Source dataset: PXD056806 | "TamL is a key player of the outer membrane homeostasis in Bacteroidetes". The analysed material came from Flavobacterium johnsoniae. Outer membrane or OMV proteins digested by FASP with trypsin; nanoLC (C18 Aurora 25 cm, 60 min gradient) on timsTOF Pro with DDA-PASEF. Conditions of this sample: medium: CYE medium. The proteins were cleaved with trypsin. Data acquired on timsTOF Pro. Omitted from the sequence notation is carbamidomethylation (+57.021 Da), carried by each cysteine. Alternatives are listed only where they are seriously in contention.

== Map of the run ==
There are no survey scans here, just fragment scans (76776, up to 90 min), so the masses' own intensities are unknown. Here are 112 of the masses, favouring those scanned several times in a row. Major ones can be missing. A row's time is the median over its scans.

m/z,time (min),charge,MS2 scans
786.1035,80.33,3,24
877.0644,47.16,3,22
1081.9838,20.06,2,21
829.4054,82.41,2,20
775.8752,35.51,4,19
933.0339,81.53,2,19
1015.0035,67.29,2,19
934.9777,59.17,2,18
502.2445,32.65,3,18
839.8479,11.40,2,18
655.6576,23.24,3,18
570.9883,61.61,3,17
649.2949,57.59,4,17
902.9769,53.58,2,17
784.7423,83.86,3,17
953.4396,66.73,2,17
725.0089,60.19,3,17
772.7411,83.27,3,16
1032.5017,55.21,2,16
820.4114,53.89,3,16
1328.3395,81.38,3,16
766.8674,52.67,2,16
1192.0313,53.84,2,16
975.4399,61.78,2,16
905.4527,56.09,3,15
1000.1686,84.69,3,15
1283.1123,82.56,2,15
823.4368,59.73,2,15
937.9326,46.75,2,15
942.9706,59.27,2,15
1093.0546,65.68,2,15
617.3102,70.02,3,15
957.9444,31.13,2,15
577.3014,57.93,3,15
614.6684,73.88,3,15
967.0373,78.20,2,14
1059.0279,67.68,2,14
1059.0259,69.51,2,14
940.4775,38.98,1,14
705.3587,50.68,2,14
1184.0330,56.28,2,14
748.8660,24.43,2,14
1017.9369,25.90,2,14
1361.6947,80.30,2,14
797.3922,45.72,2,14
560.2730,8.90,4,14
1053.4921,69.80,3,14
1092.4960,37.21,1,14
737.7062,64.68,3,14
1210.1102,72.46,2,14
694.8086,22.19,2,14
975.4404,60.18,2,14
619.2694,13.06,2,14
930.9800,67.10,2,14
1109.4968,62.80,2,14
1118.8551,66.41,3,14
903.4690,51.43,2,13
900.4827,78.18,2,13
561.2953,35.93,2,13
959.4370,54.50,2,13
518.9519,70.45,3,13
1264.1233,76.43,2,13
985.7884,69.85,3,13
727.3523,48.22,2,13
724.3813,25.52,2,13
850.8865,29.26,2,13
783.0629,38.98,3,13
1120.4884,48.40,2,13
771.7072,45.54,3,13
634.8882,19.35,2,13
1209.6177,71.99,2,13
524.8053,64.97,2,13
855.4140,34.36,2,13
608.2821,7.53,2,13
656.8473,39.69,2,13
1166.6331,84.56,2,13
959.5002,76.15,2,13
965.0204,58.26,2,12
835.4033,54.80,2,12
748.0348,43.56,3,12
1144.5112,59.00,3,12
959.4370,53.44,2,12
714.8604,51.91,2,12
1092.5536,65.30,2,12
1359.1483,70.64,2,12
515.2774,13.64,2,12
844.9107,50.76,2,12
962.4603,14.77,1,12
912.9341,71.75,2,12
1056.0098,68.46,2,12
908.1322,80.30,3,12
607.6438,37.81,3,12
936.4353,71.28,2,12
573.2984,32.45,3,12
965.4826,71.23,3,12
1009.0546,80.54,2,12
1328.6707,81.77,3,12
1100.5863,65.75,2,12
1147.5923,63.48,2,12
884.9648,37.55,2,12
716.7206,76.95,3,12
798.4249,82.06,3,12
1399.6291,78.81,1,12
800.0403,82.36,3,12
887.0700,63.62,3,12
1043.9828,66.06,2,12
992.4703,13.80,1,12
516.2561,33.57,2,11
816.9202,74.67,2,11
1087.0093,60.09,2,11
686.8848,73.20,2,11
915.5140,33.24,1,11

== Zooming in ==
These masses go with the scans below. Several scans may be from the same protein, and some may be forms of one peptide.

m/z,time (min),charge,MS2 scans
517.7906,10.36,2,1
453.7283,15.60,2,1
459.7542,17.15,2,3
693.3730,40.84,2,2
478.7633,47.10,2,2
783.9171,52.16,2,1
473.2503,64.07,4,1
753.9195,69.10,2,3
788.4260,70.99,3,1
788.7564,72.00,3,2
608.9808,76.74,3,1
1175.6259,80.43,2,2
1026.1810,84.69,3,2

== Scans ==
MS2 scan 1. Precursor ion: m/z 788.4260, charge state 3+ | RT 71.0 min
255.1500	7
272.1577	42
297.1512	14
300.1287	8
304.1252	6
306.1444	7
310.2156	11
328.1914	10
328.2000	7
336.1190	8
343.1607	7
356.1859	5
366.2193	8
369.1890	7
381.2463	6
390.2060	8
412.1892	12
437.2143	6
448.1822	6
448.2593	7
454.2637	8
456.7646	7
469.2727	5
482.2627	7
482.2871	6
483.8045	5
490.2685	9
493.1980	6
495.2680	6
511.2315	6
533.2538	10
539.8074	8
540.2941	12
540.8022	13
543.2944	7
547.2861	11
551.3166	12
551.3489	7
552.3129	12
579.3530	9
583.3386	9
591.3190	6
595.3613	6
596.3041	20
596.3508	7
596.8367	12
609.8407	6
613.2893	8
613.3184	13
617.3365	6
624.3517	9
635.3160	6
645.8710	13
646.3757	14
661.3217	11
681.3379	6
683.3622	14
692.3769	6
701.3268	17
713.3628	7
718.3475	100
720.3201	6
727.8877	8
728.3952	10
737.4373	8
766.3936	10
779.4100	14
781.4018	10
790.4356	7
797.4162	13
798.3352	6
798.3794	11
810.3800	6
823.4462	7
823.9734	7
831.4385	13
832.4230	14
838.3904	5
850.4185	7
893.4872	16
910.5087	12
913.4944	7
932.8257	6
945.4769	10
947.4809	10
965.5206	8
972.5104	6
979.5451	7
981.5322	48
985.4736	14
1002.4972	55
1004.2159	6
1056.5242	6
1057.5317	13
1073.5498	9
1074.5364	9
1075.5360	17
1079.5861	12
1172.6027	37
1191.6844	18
Fragment matches:
- 490.2685: y4
- 547.2861: y5 +G
- 661.3217: y6 +N
- 718.3475: y7 +G
- 831.4385: y8 +L
- 945.4769: y9 +N
- 1002.4972: y10 +G
- 1073.5498: y11 +A
- 1172.6027: y12 +V
- 272.1577: b3 +LAS
- 613.3184: b6 +LNN
- 797.4162: b8 +PS
- 910.5087: b9 +I
- 981.5322: b10 +A
- 1191.6844: b12 +PI
- 701.3268: y7-NH3
- 985.4736: y10-NH3
- 1056.5242: y11-NH3
- 683.3622: y14-NH3²⁺
- 482.2627: b5-NH3
- 596.3041: b6-NH3
- 692.3769: b7-H2O
- 779.4100: b8-H2O
- 893.4872: b9-NH3
- 300.1287: int(NGQ)
- 310.2156: int(PIV)
- 552.3129: int(PIVAGN)
- 579.3530: int(PSIAPI)
Shortlist:
#1 LASLNNPSIAPIVAGNLGNGQNTK	99%
Protein: SusC-like TonB-dependent receptor (Fjoh_3525, A5FE36)

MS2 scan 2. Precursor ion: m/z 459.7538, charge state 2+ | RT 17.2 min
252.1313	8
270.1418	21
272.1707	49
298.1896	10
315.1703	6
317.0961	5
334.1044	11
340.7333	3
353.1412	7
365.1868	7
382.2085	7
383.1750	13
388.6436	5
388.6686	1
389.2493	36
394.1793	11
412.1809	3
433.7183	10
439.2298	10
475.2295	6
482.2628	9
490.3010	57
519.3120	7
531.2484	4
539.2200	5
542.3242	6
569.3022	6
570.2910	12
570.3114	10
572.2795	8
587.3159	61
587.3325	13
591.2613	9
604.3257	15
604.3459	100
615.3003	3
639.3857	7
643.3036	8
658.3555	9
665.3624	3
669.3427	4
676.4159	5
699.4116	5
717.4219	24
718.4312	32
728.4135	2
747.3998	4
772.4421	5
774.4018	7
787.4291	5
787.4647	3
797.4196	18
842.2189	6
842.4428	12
Fragment matches:
- 389.2493: y3 +LTR
- 490.3010: y4 +T
- 604.3459: y5 +N
- 717.4219: y6 +I
- 315.1703: b3 +SNI
- 587.3159: y5-NH3
- 699.4116: y6-H2O
- 412.1809: b4-NH3
Shortlist:
#1 SNINTLTR	95%
Protein: SusC-like TonB-dependent receptor (Fjoh_3525, A5FE36)

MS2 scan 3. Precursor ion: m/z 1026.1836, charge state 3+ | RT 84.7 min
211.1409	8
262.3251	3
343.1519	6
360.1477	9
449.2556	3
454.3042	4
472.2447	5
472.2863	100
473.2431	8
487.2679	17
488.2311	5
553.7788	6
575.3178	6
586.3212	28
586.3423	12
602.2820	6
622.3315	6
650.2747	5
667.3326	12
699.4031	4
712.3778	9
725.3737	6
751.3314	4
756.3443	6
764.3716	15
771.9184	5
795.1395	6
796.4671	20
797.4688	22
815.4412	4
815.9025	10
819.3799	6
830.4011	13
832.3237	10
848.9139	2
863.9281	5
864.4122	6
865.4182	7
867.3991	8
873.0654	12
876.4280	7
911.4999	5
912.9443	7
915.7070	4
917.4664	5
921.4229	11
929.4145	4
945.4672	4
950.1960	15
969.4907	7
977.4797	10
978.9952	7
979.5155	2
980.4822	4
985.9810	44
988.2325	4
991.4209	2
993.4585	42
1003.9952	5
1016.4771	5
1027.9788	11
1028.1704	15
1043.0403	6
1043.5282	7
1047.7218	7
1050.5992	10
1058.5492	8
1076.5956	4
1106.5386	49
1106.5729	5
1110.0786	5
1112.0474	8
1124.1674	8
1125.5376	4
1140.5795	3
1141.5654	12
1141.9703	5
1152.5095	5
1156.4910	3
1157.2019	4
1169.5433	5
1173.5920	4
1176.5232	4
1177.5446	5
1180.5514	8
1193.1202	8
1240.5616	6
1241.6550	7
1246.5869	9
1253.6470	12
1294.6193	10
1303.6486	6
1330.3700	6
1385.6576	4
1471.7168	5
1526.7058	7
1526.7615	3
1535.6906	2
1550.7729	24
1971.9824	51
Fragment matches:
- 472.2863: y4
- 699.4031: y6 +LN
- 796.4671: y7 +P
- 911.4999: y8 +D
- 1140.5795: y10 +ND
- 1253.6470: y11 +I
- 1526.7615: y14 +GSE
- 863.9281: y16²⁺ +VT
- 985.9810: y18²⁺ +PF
- 473.2431: b4
- 586.3212: b5 +L
- 830.4011: b7 +DE
- 993.4585: b8 +Y
- 1106.5386: b9 +I
- 1550.7729: b13
- 977.4797: y18-NH3²⁺
Shortlist:
#1 MVELLDEYIPFVTGSEINDDPLNPISR	99%
Protein: Magnesium chelatase subunit I (SAMN05444388_10792, A0A1M5QNE8)

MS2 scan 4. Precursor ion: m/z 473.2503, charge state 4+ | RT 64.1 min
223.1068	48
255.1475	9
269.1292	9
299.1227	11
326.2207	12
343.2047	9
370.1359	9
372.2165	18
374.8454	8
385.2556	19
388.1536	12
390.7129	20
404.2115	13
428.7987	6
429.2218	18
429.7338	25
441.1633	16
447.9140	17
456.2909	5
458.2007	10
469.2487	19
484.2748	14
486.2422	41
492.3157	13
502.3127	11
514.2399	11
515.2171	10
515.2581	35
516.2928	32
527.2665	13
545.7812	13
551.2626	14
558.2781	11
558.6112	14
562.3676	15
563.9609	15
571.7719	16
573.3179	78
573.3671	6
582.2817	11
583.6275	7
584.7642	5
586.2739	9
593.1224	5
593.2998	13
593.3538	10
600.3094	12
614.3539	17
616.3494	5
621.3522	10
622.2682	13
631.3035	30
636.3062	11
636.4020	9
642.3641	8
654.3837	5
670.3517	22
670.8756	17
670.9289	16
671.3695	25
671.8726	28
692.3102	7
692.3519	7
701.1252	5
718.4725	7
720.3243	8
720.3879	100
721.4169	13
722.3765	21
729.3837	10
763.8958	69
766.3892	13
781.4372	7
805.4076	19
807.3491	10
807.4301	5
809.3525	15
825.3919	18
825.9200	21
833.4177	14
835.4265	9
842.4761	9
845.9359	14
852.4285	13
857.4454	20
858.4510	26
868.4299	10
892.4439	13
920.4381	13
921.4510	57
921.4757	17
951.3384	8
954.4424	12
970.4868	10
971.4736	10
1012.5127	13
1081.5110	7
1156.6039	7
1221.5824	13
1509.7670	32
Fragment matches:
- 385.2556: y3 +IPR
- 516.2928: y4 +M
- 573.3179: y5 +G
- 720.3879: y6 +F
- 857.4454: y7 +H
- 429.2218: y7²⁺
- 670.8756: y11²⁺
- 763.8958: y13²⁺ +AD
- 563.9609: y14³⁺ +Y
- 920.4381: b8
- 255.1475: y2-NH3
- 1509.7670: y13-NH3
- 458.2007: int(ADDR)
Shortlist:
#1 LSYADDRVIHFGMIPR	99%
Protein: Magnesium chelatase subunit I (SAMN05444388_10792, A0A1M5QNE8)

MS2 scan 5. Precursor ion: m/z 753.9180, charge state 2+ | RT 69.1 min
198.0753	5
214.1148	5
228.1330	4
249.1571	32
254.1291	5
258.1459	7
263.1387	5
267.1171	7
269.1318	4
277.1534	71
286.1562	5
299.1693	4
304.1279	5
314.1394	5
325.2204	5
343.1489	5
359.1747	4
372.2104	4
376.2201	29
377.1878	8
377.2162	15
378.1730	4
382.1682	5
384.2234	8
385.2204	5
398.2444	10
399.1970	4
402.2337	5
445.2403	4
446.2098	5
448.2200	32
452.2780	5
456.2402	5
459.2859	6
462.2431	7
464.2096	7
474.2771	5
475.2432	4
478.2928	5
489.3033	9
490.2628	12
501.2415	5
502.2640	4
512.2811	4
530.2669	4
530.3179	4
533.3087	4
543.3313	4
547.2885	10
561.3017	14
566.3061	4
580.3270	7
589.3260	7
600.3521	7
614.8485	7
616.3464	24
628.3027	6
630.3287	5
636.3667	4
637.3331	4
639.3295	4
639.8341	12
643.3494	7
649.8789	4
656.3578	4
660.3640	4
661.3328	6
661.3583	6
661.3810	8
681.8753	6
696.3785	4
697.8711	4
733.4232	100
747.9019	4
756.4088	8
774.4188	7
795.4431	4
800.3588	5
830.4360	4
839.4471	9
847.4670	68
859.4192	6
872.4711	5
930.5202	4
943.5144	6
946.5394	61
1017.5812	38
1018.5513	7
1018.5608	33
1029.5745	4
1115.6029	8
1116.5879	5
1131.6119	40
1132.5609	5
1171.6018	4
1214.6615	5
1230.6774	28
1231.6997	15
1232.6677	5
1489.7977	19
Fragment matches:
- 489.3033: y4
- 636.3667: y5 +F
- 733.4232: y6 +P
- 847.4670: y7 +N
- 946.5394: y8 +V
- 1017.5812: y9 +A
- 566.3061: y10²⁺ +N
- 1230.6774: y11 +V
- 277.1534: b2 +IY
- 376.2201: b3 +V
- 490.2628: b4 +N
- 561.3017: b5 +A
- 660.3640: b6 +V
- 774.4188: b7 +N
- 1018.5513: b9 +PF
- 1131.6119: b10 +I
- 1232.6677: b11 +T
- 258.1459: y2-NH3
- 830.4360: y7-NH3
- 643.3494: b6-NH3
- 756.4088: b7-H2O
- 1214.6615: b11-H2O
- 249.1571: a2
- 533.3087: a5
- 263.1387: int(YV)
- 384.2234: int(VNAV)
- 399.1970: int(NAVN)
- 448.2200: int(YVNA)
Shortlist:
#1 IYVNAVNPFITQK	99%
Protein: SusC-like TonB-dependent receptor (Fjoh_3525, A5FE36)

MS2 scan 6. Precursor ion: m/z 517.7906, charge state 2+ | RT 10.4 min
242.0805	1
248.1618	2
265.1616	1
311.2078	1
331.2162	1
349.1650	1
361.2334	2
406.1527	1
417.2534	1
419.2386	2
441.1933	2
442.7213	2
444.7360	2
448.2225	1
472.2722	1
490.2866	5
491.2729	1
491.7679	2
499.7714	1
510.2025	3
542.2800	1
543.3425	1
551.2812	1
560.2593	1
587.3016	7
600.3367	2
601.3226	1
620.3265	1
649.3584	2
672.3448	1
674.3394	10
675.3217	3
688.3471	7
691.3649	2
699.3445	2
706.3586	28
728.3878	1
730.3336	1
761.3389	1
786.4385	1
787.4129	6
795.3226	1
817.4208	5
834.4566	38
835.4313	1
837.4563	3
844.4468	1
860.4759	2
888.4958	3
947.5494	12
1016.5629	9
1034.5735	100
Fragment matches:
- 248.1618: y2 +TK
- 490.2866: y4 +EI
- 706.3586: y6 +SE
- 834.4566: y7 +K
- 947.5494: y8 +L
- 674.3394: b6
- 787.4129: b7 +I
- 444.7360: b8²⁺ +T
- 472.2722: y4-H2O
- 601.3226: y5-H2O
- 688.3471: y6-H2O
- 817.4208: y7-NH3
- 311.2078: b3-H2O
- 1034.5735: prec
Shortlist:
#1 SLKSEEITK	90%
#2 SIKSEEITK	10%
The I/L forms fit the peaks equally well.
Protein: SusC-like TonB-dependent receptor (Fjoh_3525, A5FE36)

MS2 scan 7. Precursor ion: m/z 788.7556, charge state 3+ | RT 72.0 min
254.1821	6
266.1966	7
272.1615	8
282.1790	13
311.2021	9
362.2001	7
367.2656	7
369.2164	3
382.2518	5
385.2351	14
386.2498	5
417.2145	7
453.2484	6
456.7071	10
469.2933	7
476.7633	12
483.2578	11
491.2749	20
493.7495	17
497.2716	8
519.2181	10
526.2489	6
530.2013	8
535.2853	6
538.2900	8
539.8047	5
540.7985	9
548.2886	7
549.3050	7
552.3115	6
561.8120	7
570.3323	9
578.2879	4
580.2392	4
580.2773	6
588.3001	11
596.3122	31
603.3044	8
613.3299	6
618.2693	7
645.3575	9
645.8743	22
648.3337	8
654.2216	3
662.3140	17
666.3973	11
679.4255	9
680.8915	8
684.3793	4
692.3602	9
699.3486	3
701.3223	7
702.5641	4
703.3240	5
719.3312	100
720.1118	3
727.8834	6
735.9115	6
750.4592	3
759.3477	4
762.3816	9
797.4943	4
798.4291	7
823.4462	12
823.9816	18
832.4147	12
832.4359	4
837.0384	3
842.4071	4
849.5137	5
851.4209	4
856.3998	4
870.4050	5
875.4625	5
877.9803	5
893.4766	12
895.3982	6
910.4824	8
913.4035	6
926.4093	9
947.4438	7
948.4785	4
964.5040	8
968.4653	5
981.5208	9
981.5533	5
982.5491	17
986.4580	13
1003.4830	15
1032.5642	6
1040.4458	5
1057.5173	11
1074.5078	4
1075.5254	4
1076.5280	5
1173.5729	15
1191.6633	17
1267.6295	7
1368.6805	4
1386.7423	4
Against scan 1, the neutral mass is about 0.99 Da heavier. Shared peaks include scan 1's b3, b6, b10 and b12. Shifted by that mass: scan 1's y6 to 662.3140, y7 to 719.3312, y8 to 832.4147, y10 to 1003.4830, y12 to 1173.5729.
Fragment matches:
- 362.2001: y3 +NTK
- 662.3140: y6 +N[Deamidated]GQ
- 719.3312: y7 +G
- 832.4147: y8 +L
- 1003.4830: y10 +GN
- 1074.5078: y11 +A
- 1173.5729: y12 +V
- 692.3602: y14²⁺ +PI
- 727.8834: y15²⁺ +A
- 272.1615: b3 +LAS
- 613.3299: b6 +LNN
- 910.4824: b9 +PSI
- 981.5208: b10 +A
- 1191.6633: b12 +PI
- 701.3223: y7-H2O
- 986.4580: y10-NH3
- 578.2879: y12-H2O²⁺
- 596.3122: b6-NH3
- 893.4766: b9-NH3
- 964.5040: b10-NH3
- 282.1790: int(IAP)
- 552.3115: int(PIVAGN)
Shortlist:
#1 LASLNNPSIAPIVAGNLGN[Deamidated]GQNTK	80%
#2 LASLNNPSIAPIVAGNLGNGQ[Deamidated]NTK	5%
#3 something else	15%
These differ only in where the modification sits.
Protein: SusC-like TonB-dependent receptor (Fjoh_3525, A5FE36)

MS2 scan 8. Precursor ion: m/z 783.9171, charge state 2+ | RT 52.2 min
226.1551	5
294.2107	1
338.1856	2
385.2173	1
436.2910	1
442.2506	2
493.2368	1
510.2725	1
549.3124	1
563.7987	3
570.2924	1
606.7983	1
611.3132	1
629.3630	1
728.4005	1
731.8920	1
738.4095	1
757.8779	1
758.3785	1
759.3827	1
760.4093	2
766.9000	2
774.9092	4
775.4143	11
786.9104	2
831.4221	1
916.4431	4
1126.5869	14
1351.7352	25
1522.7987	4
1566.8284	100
Fragment matches:
- 338.1856: y2 +YR
- 510.2725: y4 +TA
- 611.3132: y5 +T
- 758.3785: y6 +F
- 916.4431: y8 +SA
- 1126.5869: y10 +PL
- 563.7987: y10²⁺
- 1351.7352: y12 +PK
- 738.4095: b7
- 493.2368: y4-NH3
- 774.9092: prec-H2O²⁺
- 775.4143: prec-NH3²⁺
- 1566.8284: prec
- 436.2910: int(PKPL)
Shortlist:
#1 NTPKPLSAFTTAYR	99%
Protein: SusC-like TonB-dependent receptor (Fjoh_3525, A5FE36)

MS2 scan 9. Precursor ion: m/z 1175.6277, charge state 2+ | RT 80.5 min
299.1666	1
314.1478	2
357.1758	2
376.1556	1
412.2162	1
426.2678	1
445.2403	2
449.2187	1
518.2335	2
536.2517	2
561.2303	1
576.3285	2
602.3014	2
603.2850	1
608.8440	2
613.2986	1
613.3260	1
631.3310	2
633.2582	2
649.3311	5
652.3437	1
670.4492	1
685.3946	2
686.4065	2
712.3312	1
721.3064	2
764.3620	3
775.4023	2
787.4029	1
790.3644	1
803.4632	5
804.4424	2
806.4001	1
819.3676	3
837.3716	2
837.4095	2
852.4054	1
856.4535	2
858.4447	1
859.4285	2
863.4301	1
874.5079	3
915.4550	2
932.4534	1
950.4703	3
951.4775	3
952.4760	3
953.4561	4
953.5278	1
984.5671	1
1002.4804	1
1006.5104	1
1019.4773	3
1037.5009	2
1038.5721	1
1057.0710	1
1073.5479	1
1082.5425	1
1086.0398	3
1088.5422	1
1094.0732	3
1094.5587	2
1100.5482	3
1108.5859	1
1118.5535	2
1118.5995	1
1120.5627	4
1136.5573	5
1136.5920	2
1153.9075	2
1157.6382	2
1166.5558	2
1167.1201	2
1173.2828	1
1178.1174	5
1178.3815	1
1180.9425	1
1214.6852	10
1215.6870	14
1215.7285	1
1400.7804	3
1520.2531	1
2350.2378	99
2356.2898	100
Fragment matches:
- 803.4632: y7
- 874.5079: y8 +A
- 1214.6852: y12
- 1400.7804: y14 +SV
- 445.2403: b4
- 649.3311: b6 +GF
- 764.3620: b7 +D
- 950.4703: b9 +SV
- 1037.5009: b10 +S
- 1136.5573: b11 +V
- 314.1478: b3-H2O
- 631.3310: b6-H2O
- 932.4534: b9-H2O
- 1019.4773: b10-H2O
- 1118.5535: b11-H2O
- 1167.1201: prec-NH3²⁺
- 2350.2378: prec
- 951.4775: b9 iso1
- 952.4760: b9 iso2
- 1215.6870: y12 iso1
Shortlist:
#1 ISMLGFDSVSVPATAAPMTITLK	90%
Protein: SusC-like TonB-dependent receptor (Fjoh_3525, A5FE36)

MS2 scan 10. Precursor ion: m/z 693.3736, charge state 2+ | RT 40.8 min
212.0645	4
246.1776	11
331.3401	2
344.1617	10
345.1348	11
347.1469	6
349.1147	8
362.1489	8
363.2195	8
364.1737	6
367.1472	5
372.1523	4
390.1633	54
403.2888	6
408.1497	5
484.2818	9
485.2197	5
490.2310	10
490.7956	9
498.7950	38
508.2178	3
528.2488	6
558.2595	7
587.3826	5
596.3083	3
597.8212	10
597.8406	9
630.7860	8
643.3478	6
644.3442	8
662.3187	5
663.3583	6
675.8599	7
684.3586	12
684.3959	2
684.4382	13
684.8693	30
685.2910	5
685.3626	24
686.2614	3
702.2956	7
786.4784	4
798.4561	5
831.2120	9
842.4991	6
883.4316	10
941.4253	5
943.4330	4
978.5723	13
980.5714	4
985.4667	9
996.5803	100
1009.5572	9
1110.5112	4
Fragment matches:
- 587.3826: y5
- 684.4382: y6 +P
- 842.4991: y8 +GT
- 996.5803: y10 +PG
- 498.7950: y10²⁺
- 390.1633: b4
- 702.2956: b8
- 985.4667: b11 +PSV
- 978.5723: y10-H2O
- 597.8212: y12-NH3²⁺
- 372.1523: b4-H2O
- 685.2910: b8-NH3
- 684.3586: prec-H2O²⁺
- 684.8693: prec-NH3²⁺
Shortlist:
#1 SSNTPGGTPSVIIR	75%
#2 something else	25%
Protein: SusC-like TonB-dependent receptor (Fjoh_3525, A5FE36), if the peptide is right

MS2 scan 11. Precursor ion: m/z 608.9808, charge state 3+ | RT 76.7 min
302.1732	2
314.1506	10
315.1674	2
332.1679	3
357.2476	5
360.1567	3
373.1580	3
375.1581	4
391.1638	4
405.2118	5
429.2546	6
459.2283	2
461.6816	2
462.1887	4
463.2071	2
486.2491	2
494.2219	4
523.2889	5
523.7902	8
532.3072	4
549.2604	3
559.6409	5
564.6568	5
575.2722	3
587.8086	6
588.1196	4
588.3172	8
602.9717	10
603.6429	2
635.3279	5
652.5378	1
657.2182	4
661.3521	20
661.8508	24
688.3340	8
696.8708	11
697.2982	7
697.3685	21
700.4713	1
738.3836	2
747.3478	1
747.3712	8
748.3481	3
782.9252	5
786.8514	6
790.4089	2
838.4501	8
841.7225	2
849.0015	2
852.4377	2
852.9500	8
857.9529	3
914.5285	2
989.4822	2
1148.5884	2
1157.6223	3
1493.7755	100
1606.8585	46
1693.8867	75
Fragment matches:
- 523.2889: y9²⁺
- 587.8086: y10²⁺ +E
- 661.3521: y11²⁺ +F
- 696.8708: y12²⁺ +A
- 1493.7755: y13 +T
- 1606.8585: y14 +I
- 1693.8867: y15 +S
- 332.1679: b3 +MSI
- 688.3340: y6-NH3
- 738.3836: y13-H2O²⁺
- 838.4501: y15-H2O²⁺
- 314.1506: b3-H2O
- 989.4822: b9-H2O
- 602.9717: prec-H2O³⁺
- 302.1732: int(SIT)
- 391.1638: int(FEN)
- 661.8508: y11²⁺ iso1
Shortlist:
#1 MSITAFENLISSAERR	90%
Protein: Magnesium chelatase subunit I (SAMN05444388_10792, A0A1M5QNE8)

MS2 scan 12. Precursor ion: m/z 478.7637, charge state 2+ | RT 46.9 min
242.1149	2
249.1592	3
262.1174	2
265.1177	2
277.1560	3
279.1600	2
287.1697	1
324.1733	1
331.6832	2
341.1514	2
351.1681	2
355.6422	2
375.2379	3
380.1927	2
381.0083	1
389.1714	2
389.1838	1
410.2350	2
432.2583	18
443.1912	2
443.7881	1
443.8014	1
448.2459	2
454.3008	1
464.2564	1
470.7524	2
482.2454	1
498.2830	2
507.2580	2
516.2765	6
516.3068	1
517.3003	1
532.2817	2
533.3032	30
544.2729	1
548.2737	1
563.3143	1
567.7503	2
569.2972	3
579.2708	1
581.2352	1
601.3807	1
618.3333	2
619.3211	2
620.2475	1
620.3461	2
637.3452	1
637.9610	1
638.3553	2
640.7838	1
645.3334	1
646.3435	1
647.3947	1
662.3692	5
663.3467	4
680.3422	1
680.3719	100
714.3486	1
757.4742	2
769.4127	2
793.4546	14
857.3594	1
Fragment matches:
- 375.2379: y3 +TVR
- 432.2583: y4 +G
- 533.3032: y5 +T
- 680.3719: y6 +F
- 793.4546: y7 +L
- 277.1560: b2 +YL
- 516.2765: y5-NH3
- 662.3692: y6-H2O
- 663.3467: y6-NH3
- 331.6832: y6-H2O²⁺
- 507.2580: b4-H2O
- 249.1592: a2
Shortlist:
#1 YLFTGTVR	99%
Protein: SusC-like TonB-dependent receptor (Fjoh_3525, A5FE36)

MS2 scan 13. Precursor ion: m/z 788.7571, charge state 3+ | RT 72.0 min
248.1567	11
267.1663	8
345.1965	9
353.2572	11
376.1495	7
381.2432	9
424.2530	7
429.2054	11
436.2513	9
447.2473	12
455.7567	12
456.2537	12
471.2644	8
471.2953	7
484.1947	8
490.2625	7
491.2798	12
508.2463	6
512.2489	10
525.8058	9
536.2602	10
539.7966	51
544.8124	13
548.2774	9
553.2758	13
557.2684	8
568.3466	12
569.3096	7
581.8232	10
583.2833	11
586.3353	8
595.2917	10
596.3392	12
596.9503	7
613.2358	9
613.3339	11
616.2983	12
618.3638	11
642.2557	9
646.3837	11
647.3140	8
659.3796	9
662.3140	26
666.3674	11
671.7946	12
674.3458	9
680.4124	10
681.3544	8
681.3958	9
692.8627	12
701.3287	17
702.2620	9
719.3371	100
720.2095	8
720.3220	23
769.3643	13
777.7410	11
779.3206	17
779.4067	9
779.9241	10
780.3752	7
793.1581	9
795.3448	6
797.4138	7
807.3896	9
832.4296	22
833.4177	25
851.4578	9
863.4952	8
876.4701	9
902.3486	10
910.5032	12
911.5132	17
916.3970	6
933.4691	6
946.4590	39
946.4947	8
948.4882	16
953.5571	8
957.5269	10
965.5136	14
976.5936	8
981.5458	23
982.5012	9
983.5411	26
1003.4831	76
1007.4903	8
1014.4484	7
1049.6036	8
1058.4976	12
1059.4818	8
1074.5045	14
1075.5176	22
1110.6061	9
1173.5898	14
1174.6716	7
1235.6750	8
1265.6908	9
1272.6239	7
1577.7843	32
Compared with scan 1, the neutral mass is about 0.99 Da heavier. The peaks in common include scan 1's b8, b9, b10 and y4. Moved by the same mass: scan 1's y6 to 662.3140, y7 to 719.3371, y8 to 832.4296, y9 to 946.4590, y10 to 1003.4831.
Fragment matches:
- 248.1567: y2 +TK
- 490.2625: y4 +QN
- 662.3140: y6 +N[Deamidated]G
- 719.3371: y7 +G
- 832.4296: y8 +L
- 946.4590: y9 +N
- 1003.4831: y10 +G
- 1074.5045: y11 +A
- 1173.5898: y12 +V
- 876.4701: y18²⁺
- 613.3339: b6
- 797.4138: b8 +PS
- 910.5032: b9 +I
- 981.5458: b10 +A
- 701.3287: y7-H2O
- 779.4067: b8-H2O
Shortlist:
#1 LASLNNPSIAPIVAGNLGN[Deamidated]GQNTK	85%
#2 LASLNNPSIAPIVAGNLGNGQN[Deamidated]TK	5%
These differ only in where the modification sits.
Protein: SusC-like TonB-dependent receptor (Fjoh_3525, A5FE36)

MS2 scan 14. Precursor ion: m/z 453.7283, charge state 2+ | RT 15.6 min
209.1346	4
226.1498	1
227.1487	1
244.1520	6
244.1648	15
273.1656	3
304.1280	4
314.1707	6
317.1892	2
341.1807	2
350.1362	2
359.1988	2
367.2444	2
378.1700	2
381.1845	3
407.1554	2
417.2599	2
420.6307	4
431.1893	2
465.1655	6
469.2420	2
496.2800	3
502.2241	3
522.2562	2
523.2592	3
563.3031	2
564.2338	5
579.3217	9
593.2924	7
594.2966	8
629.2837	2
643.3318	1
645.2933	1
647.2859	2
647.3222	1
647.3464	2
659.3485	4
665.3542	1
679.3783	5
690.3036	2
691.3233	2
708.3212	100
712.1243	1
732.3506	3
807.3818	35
Fragment matches:
- 244.1648: y2 +PK
- 522.2562: y4 +YD
- 593.2924: y5 +A
- 708.3212: y6 +D
- 807.3818: y7 +V
- 314.1707: b3 +VVD
- 341.1807: y3-H2O
- 690.3036: y6-H2O
- 645.2933: b6-H2O
- 350.1362: int(DAY)
Shortlist:
#1 VVDAYDPK	90%
Protein: SusC-like TonB-dependent receptor (Fjoh_3525, A5FE36)

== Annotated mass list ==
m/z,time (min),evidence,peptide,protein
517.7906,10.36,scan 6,SLKSEEITK,SusC-like TonB-dependent receptor (A5FE36)
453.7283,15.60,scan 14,VVDAYDPK,SusC-like TonB-dependent receptor (A5FE36)
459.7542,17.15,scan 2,SNINTLTR,SusC-like TonB-dependent receptor (A5FE36)
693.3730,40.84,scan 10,SSNTPGGTPSVIIR (uncertain),"SusC-like TonB-dependent receptor (A5FE36), if the peptide is right"
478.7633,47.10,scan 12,YLFTGTVR,SusC-like TonB-dependent receptor (A5FE36)
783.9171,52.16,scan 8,NTPKPLSAFTTAYR,SusC-like TonB-dependent receptor (A5FE36)
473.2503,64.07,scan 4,LSYADDRVIHFGMIPR,Magnesium chelatase subunit I (A0A1M5QNE8)
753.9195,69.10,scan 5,IYVNAVNPFITQK,SusC-like TonB-dependent receptor (A5FE36)
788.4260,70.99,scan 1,LASLNNPSIAPIVAGNLGNGQNTK,SusC-like TonB-dependent receptor (A5FE36)
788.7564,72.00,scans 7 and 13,LASLNNPSIAPIVAGNLGN[Deamidated]GQNTK (site uncertain),SusC-like TonB-dependent receptor (A5FE36)
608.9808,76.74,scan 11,MSITAFENLISSAERR,Magnesium chelatase subunit I (A0A1M5QNE8)
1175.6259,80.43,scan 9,ISMLGFDSVSVPATAAPMTITLK,SusC-like TonB-dependent receptor (A5FE36)
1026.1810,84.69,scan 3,MVELLDEYIPFVTGSEINDDPLNPISR,Magnesium chelatase subunit I (A0A1M5QNE8)

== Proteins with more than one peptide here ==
- Scans 1, 2, 5, 6, 7, 8, 9, 12, 13 and 14: 8 peptides of SusC-like TonB-dependent receptor (Fjoh_3525, A5FE36). These scans cover residues 71-93, 122-130, 353-366, 466-481, 577-584, 761-784 and 948-960 of its 1000 residues. Scan 10 may belong here too.
- Scans 3, 4 and 11: 3 peptides of Magnesium chelatase subunit I (SAMN05444388_10792, A0A1M5QNE8). These scans cover residues 82-108, 160-175 and 310-325 of its 487 residues.